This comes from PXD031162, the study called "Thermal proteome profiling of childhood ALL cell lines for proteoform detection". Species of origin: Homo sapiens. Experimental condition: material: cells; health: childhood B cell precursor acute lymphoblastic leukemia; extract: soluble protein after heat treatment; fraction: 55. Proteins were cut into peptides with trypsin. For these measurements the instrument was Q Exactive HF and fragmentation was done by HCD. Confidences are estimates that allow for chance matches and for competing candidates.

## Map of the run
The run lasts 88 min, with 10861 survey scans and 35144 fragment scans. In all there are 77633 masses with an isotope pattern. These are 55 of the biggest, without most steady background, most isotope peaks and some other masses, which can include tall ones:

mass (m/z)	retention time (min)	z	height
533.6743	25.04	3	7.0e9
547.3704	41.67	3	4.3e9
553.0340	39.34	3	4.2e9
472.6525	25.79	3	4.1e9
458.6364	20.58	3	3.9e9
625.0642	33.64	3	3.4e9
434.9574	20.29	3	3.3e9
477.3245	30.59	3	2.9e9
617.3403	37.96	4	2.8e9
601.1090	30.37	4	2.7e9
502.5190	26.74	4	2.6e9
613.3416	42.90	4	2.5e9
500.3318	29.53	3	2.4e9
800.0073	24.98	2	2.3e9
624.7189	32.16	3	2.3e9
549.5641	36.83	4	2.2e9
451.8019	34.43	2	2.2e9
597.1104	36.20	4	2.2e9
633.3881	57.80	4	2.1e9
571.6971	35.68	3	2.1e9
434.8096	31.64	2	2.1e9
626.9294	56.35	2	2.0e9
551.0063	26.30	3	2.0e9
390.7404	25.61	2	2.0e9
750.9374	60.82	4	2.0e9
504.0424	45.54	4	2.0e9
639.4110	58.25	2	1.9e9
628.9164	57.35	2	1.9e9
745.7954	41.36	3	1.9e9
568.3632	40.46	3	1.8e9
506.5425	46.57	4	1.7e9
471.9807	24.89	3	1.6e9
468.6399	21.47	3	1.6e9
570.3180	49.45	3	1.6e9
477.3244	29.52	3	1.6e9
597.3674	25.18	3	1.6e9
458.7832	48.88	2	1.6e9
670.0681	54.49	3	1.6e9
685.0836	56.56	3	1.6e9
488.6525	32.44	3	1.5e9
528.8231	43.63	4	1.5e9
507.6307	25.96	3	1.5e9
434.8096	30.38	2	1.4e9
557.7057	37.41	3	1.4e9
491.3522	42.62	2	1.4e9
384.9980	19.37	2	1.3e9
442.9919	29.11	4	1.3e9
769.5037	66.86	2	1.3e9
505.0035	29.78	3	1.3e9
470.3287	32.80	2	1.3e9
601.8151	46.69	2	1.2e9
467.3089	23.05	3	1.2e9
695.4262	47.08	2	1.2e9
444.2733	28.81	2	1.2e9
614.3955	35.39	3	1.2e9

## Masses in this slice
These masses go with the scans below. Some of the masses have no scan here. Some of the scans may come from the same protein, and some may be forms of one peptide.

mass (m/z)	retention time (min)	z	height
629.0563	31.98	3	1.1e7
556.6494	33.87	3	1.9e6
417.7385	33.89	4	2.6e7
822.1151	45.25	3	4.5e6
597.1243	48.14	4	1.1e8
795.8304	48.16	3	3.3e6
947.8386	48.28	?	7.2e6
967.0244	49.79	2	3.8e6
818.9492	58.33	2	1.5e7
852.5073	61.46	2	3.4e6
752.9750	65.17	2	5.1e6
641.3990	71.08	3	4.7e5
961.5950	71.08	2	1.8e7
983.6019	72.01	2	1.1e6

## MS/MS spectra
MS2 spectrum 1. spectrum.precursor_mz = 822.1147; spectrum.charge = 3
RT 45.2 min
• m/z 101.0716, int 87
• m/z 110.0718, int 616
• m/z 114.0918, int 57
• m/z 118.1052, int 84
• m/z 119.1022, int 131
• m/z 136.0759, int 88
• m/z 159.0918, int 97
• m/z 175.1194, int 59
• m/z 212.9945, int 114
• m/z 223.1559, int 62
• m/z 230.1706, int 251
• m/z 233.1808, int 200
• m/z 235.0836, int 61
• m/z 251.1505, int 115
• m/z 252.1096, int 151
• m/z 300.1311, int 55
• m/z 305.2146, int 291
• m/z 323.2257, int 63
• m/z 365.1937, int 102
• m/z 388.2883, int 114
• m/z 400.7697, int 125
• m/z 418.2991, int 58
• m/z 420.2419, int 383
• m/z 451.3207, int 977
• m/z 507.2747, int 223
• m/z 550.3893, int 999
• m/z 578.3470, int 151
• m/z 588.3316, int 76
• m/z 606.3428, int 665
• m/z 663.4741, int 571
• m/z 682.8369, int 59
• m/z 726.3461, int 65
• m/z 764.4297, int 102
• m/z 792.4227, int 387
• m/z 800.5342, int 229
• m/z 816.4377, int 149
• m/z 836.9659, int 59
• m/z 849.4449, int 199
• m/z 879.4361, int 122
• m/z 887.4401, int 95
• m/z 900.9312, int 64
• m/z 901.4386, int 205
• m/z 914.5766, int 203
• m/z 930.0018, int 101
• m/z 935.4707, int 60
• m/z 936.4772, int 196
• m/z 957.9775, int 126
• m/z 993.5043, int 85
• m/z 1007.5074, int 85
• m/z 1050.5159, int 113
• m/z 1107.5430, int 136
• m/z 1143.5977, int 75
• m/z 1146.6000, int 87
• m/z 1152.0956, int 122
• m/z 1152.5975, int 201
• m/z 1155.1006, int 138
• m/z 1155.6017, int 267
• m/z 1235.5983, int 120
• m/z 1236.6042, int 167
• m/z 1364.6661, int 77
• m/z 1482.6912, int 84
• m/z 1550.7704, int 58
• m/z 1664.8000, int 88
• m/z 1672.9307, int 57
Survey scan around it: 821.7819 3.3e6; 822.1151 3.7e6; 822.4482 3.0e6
Fragment ions: 101.0716 imm Q, 110.0718 imm H, 159.0918 imm W, 223.1559 int. HL-CO, 251.1505 int. HL, 252.1096 int. NH, 300.1311 int. GGGQ, 305.2146 cleaved tag, 365.1937 int. NHL, 400.7697 y_4 2+, 420.2419 b_1, 451.3207 y_1, 507.2747 b_2, 550.3893 y_2, 578.3470 a_3, 588.3316 b_3-H2O, 606.3428 b_3, 663.4741 y_3, 764.4297 y_12 2+, 792.4227 b_4, 800.5342 y_4, 849.4449 b_5, 900.9312 b_15 2+, 901.4386 b_15 2+ isotope, 914.5766 y_5, 936.4772 b_6, 993.5043 b_7, 1050.5159 b_8, 1107.5430 b_9, 1235.5983 b_10, 1236.6042 b_10 isotope
Best candidate: (tmtpro)-DSVWGSGGGQQSVNHLVK(tmtpro) picked at isotope +1 - 0.75; alternatively (tmtpro)-DSVWGSGGGQQ(deam)SVNHLVK(tmtpro) - 0.10

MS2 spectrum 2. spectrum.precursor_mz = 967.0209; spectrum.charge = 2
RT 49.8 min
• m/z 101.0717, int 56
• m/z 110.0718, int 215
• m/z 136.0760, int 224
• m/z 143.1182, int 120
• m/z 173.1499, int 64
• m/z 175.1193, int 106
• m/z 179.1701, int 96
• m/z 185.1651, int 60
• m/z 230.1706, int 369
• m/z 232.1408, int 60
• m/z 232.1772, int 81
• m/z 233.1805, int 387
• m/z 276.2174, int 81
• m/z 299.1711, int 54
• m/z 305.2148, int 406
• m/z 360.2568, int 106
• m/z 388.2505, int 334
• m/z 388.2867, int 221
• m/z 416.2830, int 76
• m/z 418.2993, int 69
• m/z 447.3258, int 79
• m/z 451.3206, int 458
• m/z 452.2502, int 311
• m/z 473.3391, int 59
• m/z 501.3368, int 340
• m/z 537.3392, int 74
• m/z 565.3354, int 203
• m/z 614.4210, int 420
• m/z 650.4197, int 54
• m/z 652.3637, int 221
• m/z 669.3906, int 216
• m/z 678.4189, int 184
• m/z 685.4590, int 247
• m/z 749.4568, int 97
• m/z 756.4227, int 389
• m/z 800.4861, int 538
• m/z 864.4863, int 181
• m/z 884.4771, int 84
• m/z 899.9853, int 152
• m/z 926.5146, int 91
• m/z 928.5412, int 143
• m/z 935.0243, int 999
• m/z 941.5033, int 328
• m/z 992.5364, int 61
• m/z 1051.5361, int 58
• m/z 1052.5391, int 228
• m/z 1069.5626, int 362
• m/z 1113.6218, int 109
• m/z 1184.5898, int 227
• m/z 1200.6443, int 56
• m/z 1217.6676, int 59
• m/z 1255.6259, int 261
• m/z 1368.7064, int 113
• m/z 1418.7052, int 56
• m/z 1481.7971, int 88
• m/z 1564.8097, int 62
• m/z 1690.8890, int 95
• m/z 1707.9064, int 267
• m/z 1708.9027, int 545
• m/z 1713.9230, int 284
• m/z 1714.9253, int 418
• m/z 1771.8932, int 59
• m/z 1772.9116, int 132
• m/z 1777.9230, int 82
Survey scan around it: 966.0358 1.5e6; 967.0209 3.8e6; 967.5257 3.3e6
Fragment ions: 101.0717 imm Q, 305.2148 cleaved tag, 451.3206 y_1, 452.2502 b_1, 501.3368 b_2-CH4SO, 537.3392 a_2, 565.3354 b_2, 614.4210 b_3-CH4SO, 650.4197 a_3, 652.3637 y_2-NH3, 669.3906 y_2, 678.4189 b_3, 685.4590 b_4-CH4SO, 749.4568 b_4, 756.4227 y_3, 800.4861 b_5-CH4SO, 864.4863 b_5, 884.4771 y_4, 928.5412 b_6-CH4SO, 935.0243 precursor-CH4SO 2+, 941.5033 y_5, 992.5364 b_6, 1052.5391 y_6-NH3, 1069.5626 y_6, 1113.6218 b_8-CH4SO, 1184.5898 y_7, 1255.6259 y_8, 1368.7064 y_9, 1481.7971 y_10
Best candidate: (tmtpro)-M(ox)LLADQGQSW(diox)K(tmtpro) - 0.90

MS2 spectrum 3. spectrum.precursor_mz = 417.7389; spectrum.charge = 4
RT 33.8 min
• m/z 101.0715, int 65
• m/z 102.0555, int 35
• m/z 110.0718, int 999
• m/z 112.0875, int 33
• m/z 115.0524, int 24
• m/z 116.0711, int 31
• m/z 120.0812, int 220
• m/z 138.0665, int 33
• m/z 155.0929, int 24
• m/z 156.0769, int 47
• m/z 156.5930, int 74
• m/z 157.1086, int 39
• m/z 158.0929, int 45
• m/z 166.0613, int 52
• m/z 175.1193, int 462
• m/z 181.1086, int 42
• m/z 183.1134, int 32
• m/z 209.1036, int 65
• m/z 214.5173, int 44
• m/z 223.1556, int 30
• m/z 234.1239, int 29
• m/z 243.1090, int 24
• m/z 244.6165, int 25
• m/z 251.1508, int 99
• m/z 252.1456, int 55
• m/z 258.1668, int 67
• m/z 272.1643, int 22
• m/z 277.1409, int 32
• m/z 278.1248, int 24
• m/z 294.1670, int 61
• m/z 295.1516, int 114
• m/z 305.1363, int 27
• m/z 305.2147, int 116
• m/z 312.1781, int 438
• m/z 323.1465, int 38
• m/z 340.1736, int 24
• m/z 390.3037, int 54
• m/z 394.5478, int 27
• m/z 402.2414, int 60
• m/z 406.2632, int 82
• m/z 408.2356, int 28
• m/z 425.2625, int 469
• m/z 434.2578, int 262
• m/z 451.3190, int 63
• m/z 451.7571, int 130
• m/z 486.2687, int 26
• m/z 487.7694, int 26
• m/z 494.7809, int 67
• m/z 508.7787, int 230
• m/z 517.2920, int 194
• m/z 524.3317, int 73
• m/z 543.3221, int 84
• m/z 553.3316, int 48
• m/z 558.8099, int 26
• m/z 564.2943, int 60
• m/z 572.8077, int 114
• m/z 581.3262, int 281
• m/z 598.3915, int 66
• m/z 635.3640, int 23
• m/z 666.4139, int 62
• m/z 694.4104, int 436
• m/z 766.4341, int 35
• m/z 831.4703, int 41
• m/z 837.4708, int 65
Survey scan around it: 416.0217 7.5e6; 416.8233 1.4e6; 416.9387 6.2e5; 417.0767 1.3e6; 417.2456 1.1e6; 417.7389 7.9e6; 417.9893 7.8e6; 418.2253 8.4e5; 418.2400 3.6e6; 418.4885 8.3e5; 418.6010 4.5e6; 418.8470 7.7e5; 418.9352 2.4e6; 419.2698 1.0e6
Fragment ions: 101.0715 imm Q, 102.0555 imm E, 110.0718 imm H, 112.0875 imm R-NH3, 120.0812 imm F, 156.5930 y_2 2+, 157.1086 y_1-H2O, 158.0929 y_1-NH3, 175.1193 y_1, 181.1086 int. HA-CO, 209.1036 int. HA, 223.1556 int. LH-CO, 243.1090 int. NQ, 251.1508 int. LH, 294.1670 y_2-H2O, 295.1516 y_2-NH3, 305.2147 cleaved tag, 312.1781 y_2, 323.1465 int. HAN, 406.2632 a_1, 408.2356 y_3-NH3, 425.2625 y_3, 434.2578 b_1, 451.7571 b_5 2+, 487.7694 y_8 2+, 508.7787 b_6 2+, 524.3317 y_4, 553.3316 a_2, 564.2943 b_7-NH3 2+, 572.8077 b_7 2+, 581.3262 b_2, 635.3640 y_5-NH3, 666.4139 a_3, 694.4104 b_3, 766.4341 y_6, 831.4703 b_4, 837.4708 y_7
Best candidate: (tmtpro)-EFLHANQVIHR - 0.99

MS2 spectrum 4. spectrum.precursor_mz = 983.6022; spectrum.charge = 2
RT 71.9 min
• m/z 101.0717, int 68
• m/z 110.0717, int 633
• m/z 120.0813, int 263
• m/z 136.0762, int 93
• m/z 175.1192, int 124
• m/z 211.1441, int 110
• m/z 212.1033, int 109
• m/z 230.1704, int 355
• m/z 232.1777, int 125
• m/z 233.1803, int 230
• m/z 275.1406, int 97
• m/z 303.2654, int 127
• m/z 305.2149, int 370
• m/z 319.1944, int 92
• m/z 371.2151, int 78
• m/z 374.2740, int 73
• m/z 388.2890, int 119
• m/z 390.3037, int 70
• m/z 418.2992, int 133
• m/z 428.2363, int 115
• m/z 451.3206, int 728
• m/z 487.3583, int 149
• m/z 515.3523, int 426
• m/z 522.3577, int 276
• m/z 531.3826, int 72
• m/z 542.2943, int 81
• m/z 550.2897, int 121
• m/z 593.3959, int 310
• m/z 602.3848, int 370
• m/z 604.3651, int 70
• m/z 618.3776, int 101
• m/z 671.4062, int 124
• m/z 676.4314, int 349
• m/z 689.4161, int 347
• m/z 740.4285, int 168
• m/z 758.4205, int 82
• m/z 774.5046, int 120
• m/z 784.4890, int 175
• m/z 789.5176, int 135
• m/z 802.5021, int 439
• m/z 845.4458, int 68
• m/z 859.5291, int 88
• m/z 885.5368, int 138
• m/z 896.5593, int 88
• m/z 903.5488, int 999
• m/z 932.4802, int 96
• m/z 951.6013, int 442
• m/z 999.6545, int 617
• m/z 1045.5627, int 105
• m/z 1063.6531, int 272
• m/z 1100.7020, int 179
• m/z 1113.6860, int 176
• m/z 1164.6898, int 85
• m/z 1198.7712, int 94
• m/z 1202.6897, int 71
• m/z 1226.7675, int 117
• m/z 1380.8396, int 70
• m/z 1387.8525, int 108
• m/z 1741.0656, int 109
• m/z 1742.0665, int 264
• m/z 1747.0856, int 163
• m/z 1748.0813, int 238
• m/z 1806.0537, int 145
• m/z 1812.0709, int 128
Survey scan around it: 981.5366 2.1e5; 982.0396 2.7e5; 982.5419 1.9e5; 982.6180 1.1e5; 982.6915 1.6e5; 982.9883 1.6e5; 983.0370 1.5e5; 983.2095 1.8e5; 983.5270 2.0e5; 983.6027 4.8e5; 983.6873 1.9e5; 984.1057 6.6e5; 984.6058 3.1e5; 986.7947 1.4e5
Fragment ions: 211.1441 int. PL, 305.2149 cleaved tag, 374.2740 a_1, 451.3206 y_1, 487.3583 a_2, 515.3523 b_2, 522.3577 y_2, 593.3959 y_3, 602.3848 b_3, 671.4062 b_4-H2O, 676.4314 y_4-CH4SO, 689.4161 b_4, 740.4285 y_4, 774.5046 a_5, 784.4890 b_5-H2O, 789.5176 y_5-CH4SO, 802.5021 b_5, 885.5368 b_6-H2O, 903.5488 b_6, 951.6013 precursor-CH4SO 2+, 999.6545 y_7-CH4SO, 1063.6531 y_7, 1100.7020 y_8-CH4SO, 1113.6860 b_8, 1164.6898 y_8, 1198.7712 a_9, 1226.7675 b_9, 1380.8396 b_11-CH4SO, 1387.8525 y_11-CH4SO
Best candidate: (tmtpro)-PLSSLTPLIM(ox)AAK(tmtpro) - 0.99

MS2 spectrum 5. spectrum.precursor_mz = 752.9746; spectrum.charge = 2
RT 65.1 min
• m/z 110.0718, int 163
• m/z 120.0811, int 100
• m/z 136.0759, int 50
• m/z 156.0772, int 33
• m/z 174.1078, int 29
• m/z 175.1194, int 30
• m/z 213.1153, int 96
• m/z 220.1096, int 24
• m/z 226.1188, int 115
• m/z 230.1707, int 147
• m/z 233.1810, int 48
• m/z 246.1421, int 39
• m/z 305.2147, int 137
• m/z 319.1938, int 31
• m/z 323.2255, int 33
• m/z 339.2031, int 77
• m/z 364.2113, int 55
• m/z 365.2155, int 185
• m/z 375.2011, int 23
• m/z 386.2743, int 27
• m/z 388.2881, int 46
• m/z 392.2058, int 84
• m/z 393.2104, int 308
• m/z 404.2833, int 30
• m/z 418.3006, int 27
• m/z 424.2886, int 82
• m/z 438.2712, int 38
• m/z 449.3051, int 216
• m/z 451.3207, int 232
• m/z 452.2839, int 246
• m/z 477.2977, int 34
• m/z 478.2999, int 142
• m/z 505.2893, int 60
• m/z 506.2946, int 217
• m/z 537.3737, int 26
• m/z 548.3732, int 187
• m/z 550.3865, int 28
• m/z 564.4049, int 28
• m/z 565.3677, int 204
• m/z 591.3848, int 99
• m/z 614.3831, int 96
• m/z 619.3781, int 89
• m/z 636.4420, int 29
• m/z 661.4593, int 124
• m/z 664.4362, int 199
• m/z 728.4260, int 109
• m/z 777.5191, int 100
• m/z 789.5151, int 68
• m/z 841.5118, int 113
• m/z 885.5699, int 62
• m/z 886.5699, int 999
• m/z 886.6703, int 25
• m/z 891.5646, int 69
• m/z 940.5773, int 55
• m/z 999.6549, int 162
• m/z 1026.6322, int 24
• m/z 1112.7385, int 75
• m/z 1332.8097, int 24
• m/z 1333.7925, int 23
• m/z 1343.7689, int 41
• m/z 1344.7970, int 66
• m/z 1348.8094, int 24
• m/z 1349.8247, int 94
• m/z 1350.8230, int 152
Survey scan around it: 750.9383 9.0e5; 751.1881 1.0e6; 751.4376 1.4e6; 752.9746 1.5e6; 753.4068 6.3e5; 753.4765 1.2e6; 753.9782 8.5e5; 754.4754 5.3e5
Fragment ions: 120.0811 imm F, 136.0759 imm Y, 305.2147 cleaved tag, 424.2886 a_1, 451.3207 y_1, 452.2839 b_1, 537.3737 a_2, 565.3677 b_2, 614.3831 y_2, 636.4420 a_3, 664.4362 b_3, 728.4260 y_3, 777.5191 b_4, 841.5118 y_4, 891.5646 b_5, 940.5773 y_5
Best candidate: (tmtpro)-FLVLNYK(tmtpro) - 0.99

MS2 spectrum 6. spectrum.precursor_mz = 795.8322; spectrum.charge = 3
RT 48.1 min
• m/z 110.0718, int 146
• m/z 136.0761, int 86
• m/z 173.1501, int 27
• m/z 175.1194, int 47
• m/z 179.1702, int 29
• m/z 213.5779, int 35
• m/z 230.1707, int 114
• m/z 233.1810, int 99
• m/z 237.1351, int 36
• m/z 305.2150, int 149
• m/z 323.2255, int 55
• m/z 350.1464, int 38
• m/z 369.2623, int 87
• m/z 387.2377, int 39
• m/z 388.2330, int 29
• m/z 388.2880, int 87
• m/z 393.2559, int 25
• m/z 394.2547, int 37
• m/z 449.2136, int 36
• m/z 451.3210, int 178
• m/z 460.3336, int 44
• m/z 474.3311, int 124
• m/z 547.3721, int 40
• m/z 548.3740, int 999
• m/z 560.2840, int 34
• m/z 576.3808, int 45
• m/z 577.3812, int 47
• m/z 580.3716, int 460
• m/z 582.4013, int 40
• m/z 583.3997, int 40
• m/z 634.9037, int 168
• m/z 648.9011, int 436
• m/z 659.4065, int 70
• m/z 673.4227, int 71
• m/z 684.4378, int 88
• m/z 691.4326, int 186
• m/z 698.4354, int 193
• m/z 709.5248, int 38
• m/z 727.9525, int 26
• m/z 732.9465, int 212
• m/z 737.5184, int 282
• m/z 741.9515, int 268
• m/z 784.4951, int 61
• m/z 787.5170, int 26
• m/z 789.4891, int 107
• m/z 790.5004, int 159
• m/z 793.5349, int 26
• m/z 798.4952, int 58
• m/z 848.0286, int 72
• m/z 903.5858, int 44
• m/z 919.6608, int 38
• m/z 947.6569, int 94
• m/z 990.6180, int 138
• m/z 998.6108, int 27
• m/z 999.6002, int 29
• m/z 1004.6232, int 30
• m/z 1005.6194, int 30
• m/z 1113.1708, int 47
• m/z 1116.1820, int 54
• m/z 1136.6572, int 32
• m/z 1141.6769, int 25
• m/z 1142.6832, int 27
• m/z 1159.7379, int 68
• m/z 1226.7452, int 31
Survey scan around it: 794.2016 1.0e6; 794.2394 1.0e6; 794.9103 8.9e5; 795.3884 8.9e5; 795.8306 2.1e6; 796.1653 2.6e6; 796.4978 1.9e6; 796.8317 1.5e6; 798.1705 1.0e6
Fragment ions: 110.0718 imm H, 237.1351 int. HV, 305.2150 cleaved tag, 350.1464 int. PDH, 369.2623 b_1 2+, 387.2377 y_4-NH3 2+, 449.2136 int. PDHV, 451.3210 y_1, 474.3311 b_3 2+, 548.3740 y_2, 560.2840 int. PLPDH, 580.3716 b_5 2+, 648.9011 b_6 2+, 673.4227 y_3-H2O, 691.4326 y_3, 698.4354 b_7 2+, 709.5248 a_1, 732.9465 b_8-H2O 2+, 737.5184 b_1, 741.9515 b_8 2+, 789.4891 b_9-H2O 2+, 790.5004 y_4, 798.4952 b_9 2+, 848.0286 b_10 2+, 903.5858 y_5, 919.6608 a_3, 947.6569 b_3, 990.6180 y_6, 1159.7379 b_5, 1226.7452 y_8
Best candidate: (tmtpro)-K(tmtpro)PLPDHVSIVE(me)PK(tmtpro) - 0.90

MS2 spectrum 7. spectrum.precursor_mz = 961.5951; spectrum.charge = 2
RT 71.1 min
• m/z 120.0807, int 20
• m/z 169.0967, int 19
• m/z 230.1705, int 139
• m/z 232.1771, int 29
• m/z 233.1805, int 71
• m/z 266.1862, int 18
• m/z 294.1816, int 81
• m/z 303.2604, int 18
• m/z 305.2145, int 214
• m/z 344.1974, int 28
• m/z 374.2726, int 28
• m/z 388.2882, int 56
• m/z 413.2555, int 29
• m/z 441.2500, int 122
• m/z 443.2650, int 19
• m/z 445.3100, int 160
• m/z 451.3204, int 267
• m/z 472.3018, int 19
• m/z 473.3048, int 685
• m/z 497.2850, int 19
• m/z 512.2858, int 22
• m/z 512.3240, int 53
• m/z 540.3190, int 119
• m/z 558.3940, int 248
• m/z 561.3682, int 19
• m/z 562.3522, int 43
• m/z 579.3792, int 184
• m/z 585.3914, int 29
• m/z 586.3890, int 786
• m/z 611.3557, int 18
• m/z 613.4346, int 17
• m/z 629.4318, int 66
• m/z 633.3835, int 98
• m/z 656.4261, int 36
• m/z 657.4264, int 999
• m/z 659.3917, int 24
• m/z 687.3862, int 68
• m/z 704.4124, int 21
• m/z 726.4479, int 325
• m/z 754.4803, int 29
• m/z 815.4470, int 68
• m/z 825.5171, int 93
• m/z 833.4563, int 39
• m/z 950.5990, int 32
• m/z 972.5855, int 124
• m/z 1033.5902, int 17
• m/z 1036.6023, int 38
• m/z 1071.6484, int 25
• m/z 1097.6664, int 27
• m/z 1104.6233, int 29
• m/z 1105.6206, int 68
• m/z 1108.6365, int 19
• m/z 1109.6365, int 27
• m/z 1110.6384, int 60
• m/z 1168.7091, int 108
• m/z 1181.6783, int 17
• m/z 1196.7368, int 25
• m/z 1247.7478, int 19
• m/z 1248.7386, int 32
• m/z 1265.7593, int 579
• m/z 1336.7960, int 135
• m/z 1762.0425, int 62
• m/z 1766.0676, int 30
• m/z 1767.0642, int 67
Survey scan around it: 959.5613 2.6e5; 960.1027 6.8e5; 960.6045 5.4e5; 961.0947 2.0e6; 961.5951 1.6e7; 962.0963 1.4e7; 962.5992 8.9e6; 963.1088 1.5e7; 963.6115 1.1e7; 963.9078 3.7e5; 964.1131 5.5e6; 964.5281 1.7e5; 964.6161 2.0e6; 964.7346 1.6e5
Fragment ions: 120.0807 imm F, 169.0967 int. AP, 294.1816 int. PPV, 305.2145 cleaved tag, 344.1974 int. PVF, 374.2726 a_1, 441.2500 int. PPVF, 443.2650 int. PVFV, 445.3100 a_2, 451.3204 y_1, 473.3048 b_2, 540.3190 int. PPVFV, 558.3940 a_3, 561.3682 y_2-H2O, 562.3522 y_2-NH3, 579.3792 y_2, 586.3890 b_3, 629.4318 a_4, 633.3835 y_8 2+, 657.4264 b_4, 687.3862 int. PPVFVF, 726.4479 y_3, 754.4803 b_5, 825.5171 y_4, 950.5990 b_7, 972.5855 y_5, 1071.6484 y_6, 1097.6664 b_8, 1168.7091 y_7, 1196.7368 b_9, 1248.7386 y_8-NH3, 1265.7593 y_8, 1336.7960 y_9
Best candidate: (tmtpro)-PAIAPPVFVFQK(tmtpro) - 0.99

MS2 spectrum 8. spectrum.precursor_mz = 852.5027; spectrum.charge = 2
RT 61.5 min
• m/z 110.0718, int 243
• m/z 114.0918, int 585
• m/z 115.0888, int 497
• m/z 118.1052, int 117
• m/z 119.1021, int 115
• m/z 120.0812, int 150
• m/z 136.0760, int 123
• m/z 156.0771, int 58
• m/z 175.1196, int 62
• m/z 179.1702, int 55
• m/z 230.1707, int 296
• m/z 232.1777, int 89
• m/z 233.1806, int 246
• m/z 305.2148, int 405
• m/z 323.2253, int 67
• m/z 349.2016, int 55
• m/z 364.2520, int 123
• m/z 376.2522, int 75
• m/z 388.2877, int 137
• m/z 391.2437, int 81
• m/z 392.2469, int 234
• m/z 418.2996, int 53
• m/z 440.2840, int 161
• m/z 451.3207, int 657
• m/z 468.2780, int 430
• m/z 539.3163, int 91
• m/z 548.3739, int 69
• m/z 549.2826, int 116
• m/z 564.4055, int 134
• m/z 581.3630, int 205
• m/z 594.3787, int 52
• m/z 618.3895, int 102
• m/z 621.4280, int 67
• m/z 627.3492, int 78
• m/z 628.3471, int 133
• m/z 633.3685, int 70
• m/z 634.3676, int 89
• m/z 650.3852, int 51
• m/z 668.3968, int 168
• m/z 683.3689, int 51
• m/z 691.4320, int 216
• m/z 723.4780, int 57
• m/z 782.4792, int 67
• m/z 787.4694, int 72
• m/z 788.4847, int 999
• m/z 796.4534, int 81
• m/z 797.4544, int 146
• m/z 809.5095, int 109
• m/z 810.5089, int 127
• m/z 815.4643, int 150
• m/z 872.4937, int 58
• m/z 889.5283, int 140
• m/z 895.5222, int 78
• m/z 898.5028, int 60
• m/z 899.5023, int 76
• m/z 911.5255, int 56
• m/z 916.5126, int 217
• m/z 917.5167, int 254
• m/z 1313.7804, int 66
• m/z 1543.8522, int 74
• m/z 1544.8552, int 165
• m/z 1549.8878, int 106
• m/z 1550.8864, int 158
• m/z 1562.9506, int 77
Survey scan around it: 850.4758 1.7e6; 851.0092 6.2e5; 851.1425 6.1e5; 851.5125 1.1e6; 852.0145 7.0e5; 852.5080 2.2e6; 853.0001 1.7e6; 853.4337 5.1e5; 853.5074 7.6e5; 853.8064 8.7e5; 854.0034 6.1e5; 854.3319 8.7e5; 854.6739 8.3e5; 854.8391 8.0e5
Fragment ions: 120.0812 imm F, 136.0760 imm Y, 305.2148 cleaved tag, 440.2840 a_1, 451.3207 y_1, 468.2780 b_1, 581.3630 b_2, 594.3787 y_2, 650.3852 b_3-H2O, 668.3968 b_3, 691.4320 y_3, 787.4694 a_4, 788.4847 y_4, 797.4544 b_4-H2O, 815.4643 b_4, 889.5283 y_5, 898.5028 b_5-H2O, 916.5126 b_5
Best candidate: (tmtpro)-YLSFTPPE(me)K(tmtpro) - 0.90

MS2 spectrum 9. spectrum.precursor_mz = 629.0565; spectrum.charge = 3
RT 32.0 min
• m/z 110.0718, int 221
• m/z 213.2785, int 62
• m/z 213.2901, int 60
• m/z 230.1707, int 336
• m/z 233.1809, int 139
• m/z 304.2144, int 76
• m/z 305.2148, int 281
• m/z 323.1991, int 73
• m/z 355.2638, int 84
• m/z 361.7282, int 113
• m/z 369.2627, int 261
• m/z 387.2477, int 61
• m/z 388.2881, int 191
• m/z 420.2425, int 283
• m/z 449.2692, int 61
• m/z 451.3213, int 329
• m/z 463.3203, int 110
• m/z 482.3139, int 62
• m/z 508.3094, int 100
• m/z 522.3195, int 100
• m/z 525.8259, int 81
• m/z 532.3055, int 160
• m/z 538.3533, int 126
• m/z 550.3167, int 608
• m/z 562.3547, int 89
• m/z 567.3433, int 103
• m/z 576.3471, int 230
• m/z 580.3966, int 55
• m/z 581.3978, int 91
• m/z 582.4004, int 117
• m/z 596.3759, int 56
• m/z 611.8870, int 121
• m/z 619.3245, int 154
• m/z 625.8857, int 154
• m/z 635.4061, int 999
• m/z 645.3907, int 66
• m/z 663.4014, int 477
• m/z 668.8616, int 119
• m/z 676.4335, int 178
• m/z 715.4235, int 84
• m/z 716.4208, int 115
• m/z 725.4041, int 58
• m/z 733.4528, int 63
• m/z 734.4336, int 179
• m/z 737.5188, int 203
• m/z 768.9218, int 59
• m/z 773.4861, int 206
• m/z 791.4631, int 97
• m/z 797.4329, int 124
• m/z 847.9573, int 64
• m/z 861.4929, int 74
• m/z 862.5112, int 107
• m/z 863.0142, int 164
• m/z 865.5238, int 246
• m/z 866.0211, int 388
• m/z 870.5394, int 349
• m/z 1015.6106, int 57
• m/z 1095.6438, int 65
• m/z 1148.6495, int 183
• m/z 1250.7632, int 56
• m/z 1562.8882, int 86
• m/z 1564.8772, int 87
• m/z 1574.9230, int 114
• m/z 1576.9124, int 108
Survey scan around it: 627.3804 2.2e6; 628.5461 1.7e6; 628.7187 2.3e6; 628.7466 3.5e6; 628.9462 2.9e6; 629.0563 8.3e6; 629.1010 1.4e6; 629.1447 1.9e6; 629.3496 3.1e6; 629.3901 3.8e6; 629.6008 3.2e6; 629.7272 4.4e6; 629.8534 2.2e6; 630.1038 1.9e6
Fragment ions: 305.2148 cleaved tag, 369.2627 b_1 2+, 451.3213 y_1, 482.3139 b_3 2+, 525.8259 b_4 2+, 538.3533 y_2, 567.3433 b_5-H2O 2+, 576.3471 b_5 2+, 625.8857 b_6 2+, 635.4061 y_3, 737.5188 b_1, 1148.6495 y_8, 1250.7632 b_6
Best candidate: (tmtpro)-K(tmtpro)PESTVPSK(tmtpro) - 0.99

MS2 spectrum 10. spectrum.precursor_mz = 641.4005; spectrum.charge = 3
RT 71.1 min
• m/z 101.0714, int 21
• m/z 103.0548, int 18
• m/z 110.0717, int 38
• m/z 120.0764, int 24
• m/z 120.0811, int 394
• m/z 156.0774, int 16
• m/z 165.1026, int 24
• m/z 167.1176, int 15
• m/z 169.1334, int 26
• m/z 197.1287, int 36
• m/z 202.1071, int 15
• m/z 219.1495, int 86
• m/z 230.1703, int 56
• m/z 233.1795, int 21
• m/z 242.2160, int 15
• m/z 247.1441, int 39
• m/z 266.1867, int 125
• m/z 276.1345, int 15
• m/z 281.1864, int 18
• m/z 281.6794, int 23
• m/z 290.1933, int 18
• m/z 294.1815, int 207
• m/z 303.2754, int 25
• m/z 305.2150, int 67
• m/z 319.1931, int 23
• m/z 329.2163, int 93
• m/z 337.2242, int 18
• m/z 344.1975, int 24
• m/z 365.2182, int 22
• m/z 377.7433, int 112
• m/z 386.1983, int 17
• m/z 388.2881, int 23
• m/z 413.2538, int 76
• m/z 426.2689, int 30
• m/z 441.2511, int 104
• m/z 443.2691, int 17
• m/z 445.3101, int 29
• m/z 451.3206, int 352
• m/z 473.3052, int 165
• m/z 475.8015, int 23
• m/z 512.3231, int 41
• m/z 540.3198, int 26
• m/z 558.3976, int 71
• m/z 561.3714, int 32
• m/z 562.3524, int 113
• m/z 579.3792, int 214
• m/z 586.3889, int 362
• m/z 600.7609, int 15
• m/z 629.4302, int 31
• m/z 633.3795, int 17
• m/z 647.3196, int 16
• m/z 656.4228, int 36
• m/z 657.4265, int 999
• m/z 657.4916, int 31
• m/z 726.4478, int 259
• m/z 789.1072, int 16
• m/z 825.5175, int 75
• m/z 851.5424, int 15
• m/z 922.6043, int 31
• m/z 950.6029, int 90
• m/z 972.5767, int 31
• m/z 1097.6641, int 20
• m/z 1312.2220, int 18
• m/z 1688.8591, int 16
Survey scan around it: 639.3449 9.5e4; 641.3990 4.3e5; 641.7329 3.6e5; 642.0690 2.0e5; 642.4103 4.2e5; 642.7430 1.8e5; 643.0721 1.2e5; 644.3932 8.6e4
The same neutral mass as scan 7, at another charge and at about the same time. The peaks in common include scan 7's b_7, b_8, y_1, y_2, y_3, y_4, y_5 and y_8 2+.
Fragment ions: 101.0714 imm Q, 120.0811 imm F, 169.1334 int. PV-CO, 197.1287 int. PV, 219.1495 int. VF-CO, 247.1441 int. VF, 276.1345 int. FQ, 281.6794 y_2-NH3 2+, 290.1933 y_2 2+, 294.1815 int. PPV, 305.2150 cleaved tag, 344.1975 int. PVF, 365.2182 int. APPV, 441.2511 int. PPVF, 443.2691 int. PVFV, 445.3101 a_2, 451.3206 y_1, 473.3052 b_2, 540.3198 int. PPVFV, 558.3976 a_3, 561.3714 y_2-H2O, 562.3524 y_2-NH3, 579.3792 y_2, 586.3889 b_3, 629.4302 a_4, 633.3795 y_8 2+, 657.4265 b_4, 726.4478 y_3, 825.5175 y_4, 922.6043 a_7, 950.6029 b_7, 972.5767 y_5, 1097.6641 b_8
Best candidate: (tmtpro)-PAIAPPVFVFQK(tmtpro) - 0.99

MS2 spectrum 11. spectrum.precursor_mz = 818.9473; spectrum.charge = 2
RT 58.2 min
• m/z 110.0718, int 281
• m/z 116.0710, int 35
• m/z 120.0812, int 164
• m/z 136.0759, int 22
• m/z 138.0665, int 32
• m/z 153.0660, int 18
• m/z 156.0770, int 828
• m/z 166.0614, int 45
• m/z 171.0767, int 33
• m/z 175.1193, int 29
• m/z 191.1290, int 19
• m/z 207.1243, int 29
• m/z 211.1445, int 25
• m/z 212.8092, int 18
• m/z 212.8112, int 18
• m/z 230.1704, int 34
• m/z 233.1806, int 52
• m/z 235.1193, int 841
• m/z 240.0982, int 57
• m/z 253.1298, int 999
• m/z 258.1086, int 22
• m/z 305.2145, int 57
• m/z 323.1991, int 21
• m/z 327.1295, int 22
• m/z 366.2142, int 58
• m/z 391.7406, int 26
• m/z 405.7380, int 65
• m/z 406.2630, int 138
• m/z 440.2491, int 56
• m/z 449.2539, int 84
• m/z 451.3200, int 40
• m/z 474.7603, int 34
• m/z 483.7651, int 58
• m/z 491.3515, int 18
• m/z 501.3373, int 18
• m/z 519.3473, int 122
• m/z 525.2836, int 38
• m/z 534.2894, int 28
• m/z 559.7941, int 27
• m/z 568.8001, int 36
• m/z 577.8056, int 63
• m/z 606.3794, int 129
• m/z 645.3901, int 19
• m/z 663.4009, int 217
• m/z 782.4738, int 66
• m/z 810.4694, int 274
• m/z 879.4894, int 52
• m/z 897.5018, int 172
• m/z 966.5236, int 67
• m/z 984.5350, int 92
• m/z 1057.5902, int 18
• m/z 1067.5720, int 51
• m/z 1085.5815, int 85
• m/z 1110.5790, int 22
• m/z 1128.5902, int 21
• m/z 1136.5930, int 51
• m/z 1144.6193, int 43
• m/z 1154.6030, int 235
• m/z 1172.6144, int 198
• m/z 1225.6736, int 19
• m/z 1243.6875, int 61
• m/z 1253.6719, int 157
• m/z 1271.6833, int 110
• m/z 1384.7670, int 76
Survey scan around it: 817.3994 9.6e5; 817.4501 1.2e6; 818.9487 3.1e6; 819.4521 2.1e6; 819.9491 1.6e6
Fragment ions: 110.0718 imm H, 120.0812 imm F, 138.0665 y_1-H2O, 156.0770 y_1, 211.1445 int. LP, 235.1193 y_2-H2O, 253.1298 y_2, 305.2145 cleaved tag, 366.2142 y_3, 406.2630 b_1, 491.3515 a_2, 501.3373 b_2-H2O, 519.3473 b_2, 606.3794 b_3, 645.3901 b_4-H2O, 663.4009 b_4, 782.4738 a_5, 810.4694 b_5, 879.4894 b_6-H2O, 897.5018 b_6, 966.5236 b_7-H2O, 984.5350 b_7, 1057.5902 a_8, 1067.5720 b_8-H2O, 1085.5815 b_8, 1144.6193 a_9, 1154.6030 b_9-H2O, 1172.6144 b_9, 1243.6875 a_10, 1253.6719 b_10-H2O, 1271.6833 b_10, 1384.7670 b_11
Best candidate: (tmtpro)-TLSGFSSTSVLPH - 0.99

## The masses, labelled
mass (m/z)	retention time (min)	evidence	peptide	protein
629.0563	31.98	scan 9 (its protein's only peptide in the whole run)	(tmtpro)-K(tmtpro)PESTVPSK(tmtpro)	HABP4 (rests on one peptide)
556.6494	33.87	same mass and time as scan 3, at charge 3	(tmtpro)-EFLHANQVIHR	PAK2
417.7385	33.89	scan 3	(tmtpro)-EFLHANQVIHR	PAK2
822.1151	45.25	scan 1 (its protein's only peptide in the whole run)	(tmtpro)-DSVWGSGGGQQSVNHLVK(tmtpro) picked at isotope +1 (modification uncertain)	PDCD4 (rests on one peptide)
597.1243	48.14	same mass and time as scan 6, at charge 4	(tmtpro)-K(tmtpro)PLPDHVSIVE(me)PK(tmtpro)	RPS3
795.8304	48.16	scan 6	(tmtpro)-K(tmtpro)PLPDHVSIVE(me)PK(tmtpro)	RPS3
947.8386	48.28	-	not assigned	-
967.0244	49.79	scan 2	(tmtpro)-M(ox)LLADQGQSW(diox)K(tmtpro)	GSTP1
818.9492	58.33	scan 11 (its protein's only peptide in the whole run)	(tmtpro)-TLSGFSSTSVLPH	PRPF31 (rests on one peptide)
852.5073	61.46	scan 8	(tmtpro)-YLSFTPPE(me)K(tmtpro)	PAK2
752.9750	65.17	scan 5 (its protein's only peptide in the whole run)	(tmtpro)-FLVLNYK(tmtpro)	PTGR2 (rests on one peptide)
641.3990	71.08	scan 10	(tmtpro)-PAIAPPVFVFQK(tmtpro)	RANBP3
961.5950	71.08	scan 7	(tmtpro)-PAIAPPVFVFQK(tmtpro)	RANBP3
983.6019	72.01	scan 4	(tmtpro)-PLSSLTPLIM(ox)AAK(tmtpro)	PAK2

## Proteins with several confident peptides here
- Scans 3, 4 and 8: 3 peptides of Serine/threonine-protein kinase PAK 2 (PAK2, Q13177). These scans cover residues 139-147, 357-367 and 505-517 of its 524 residues.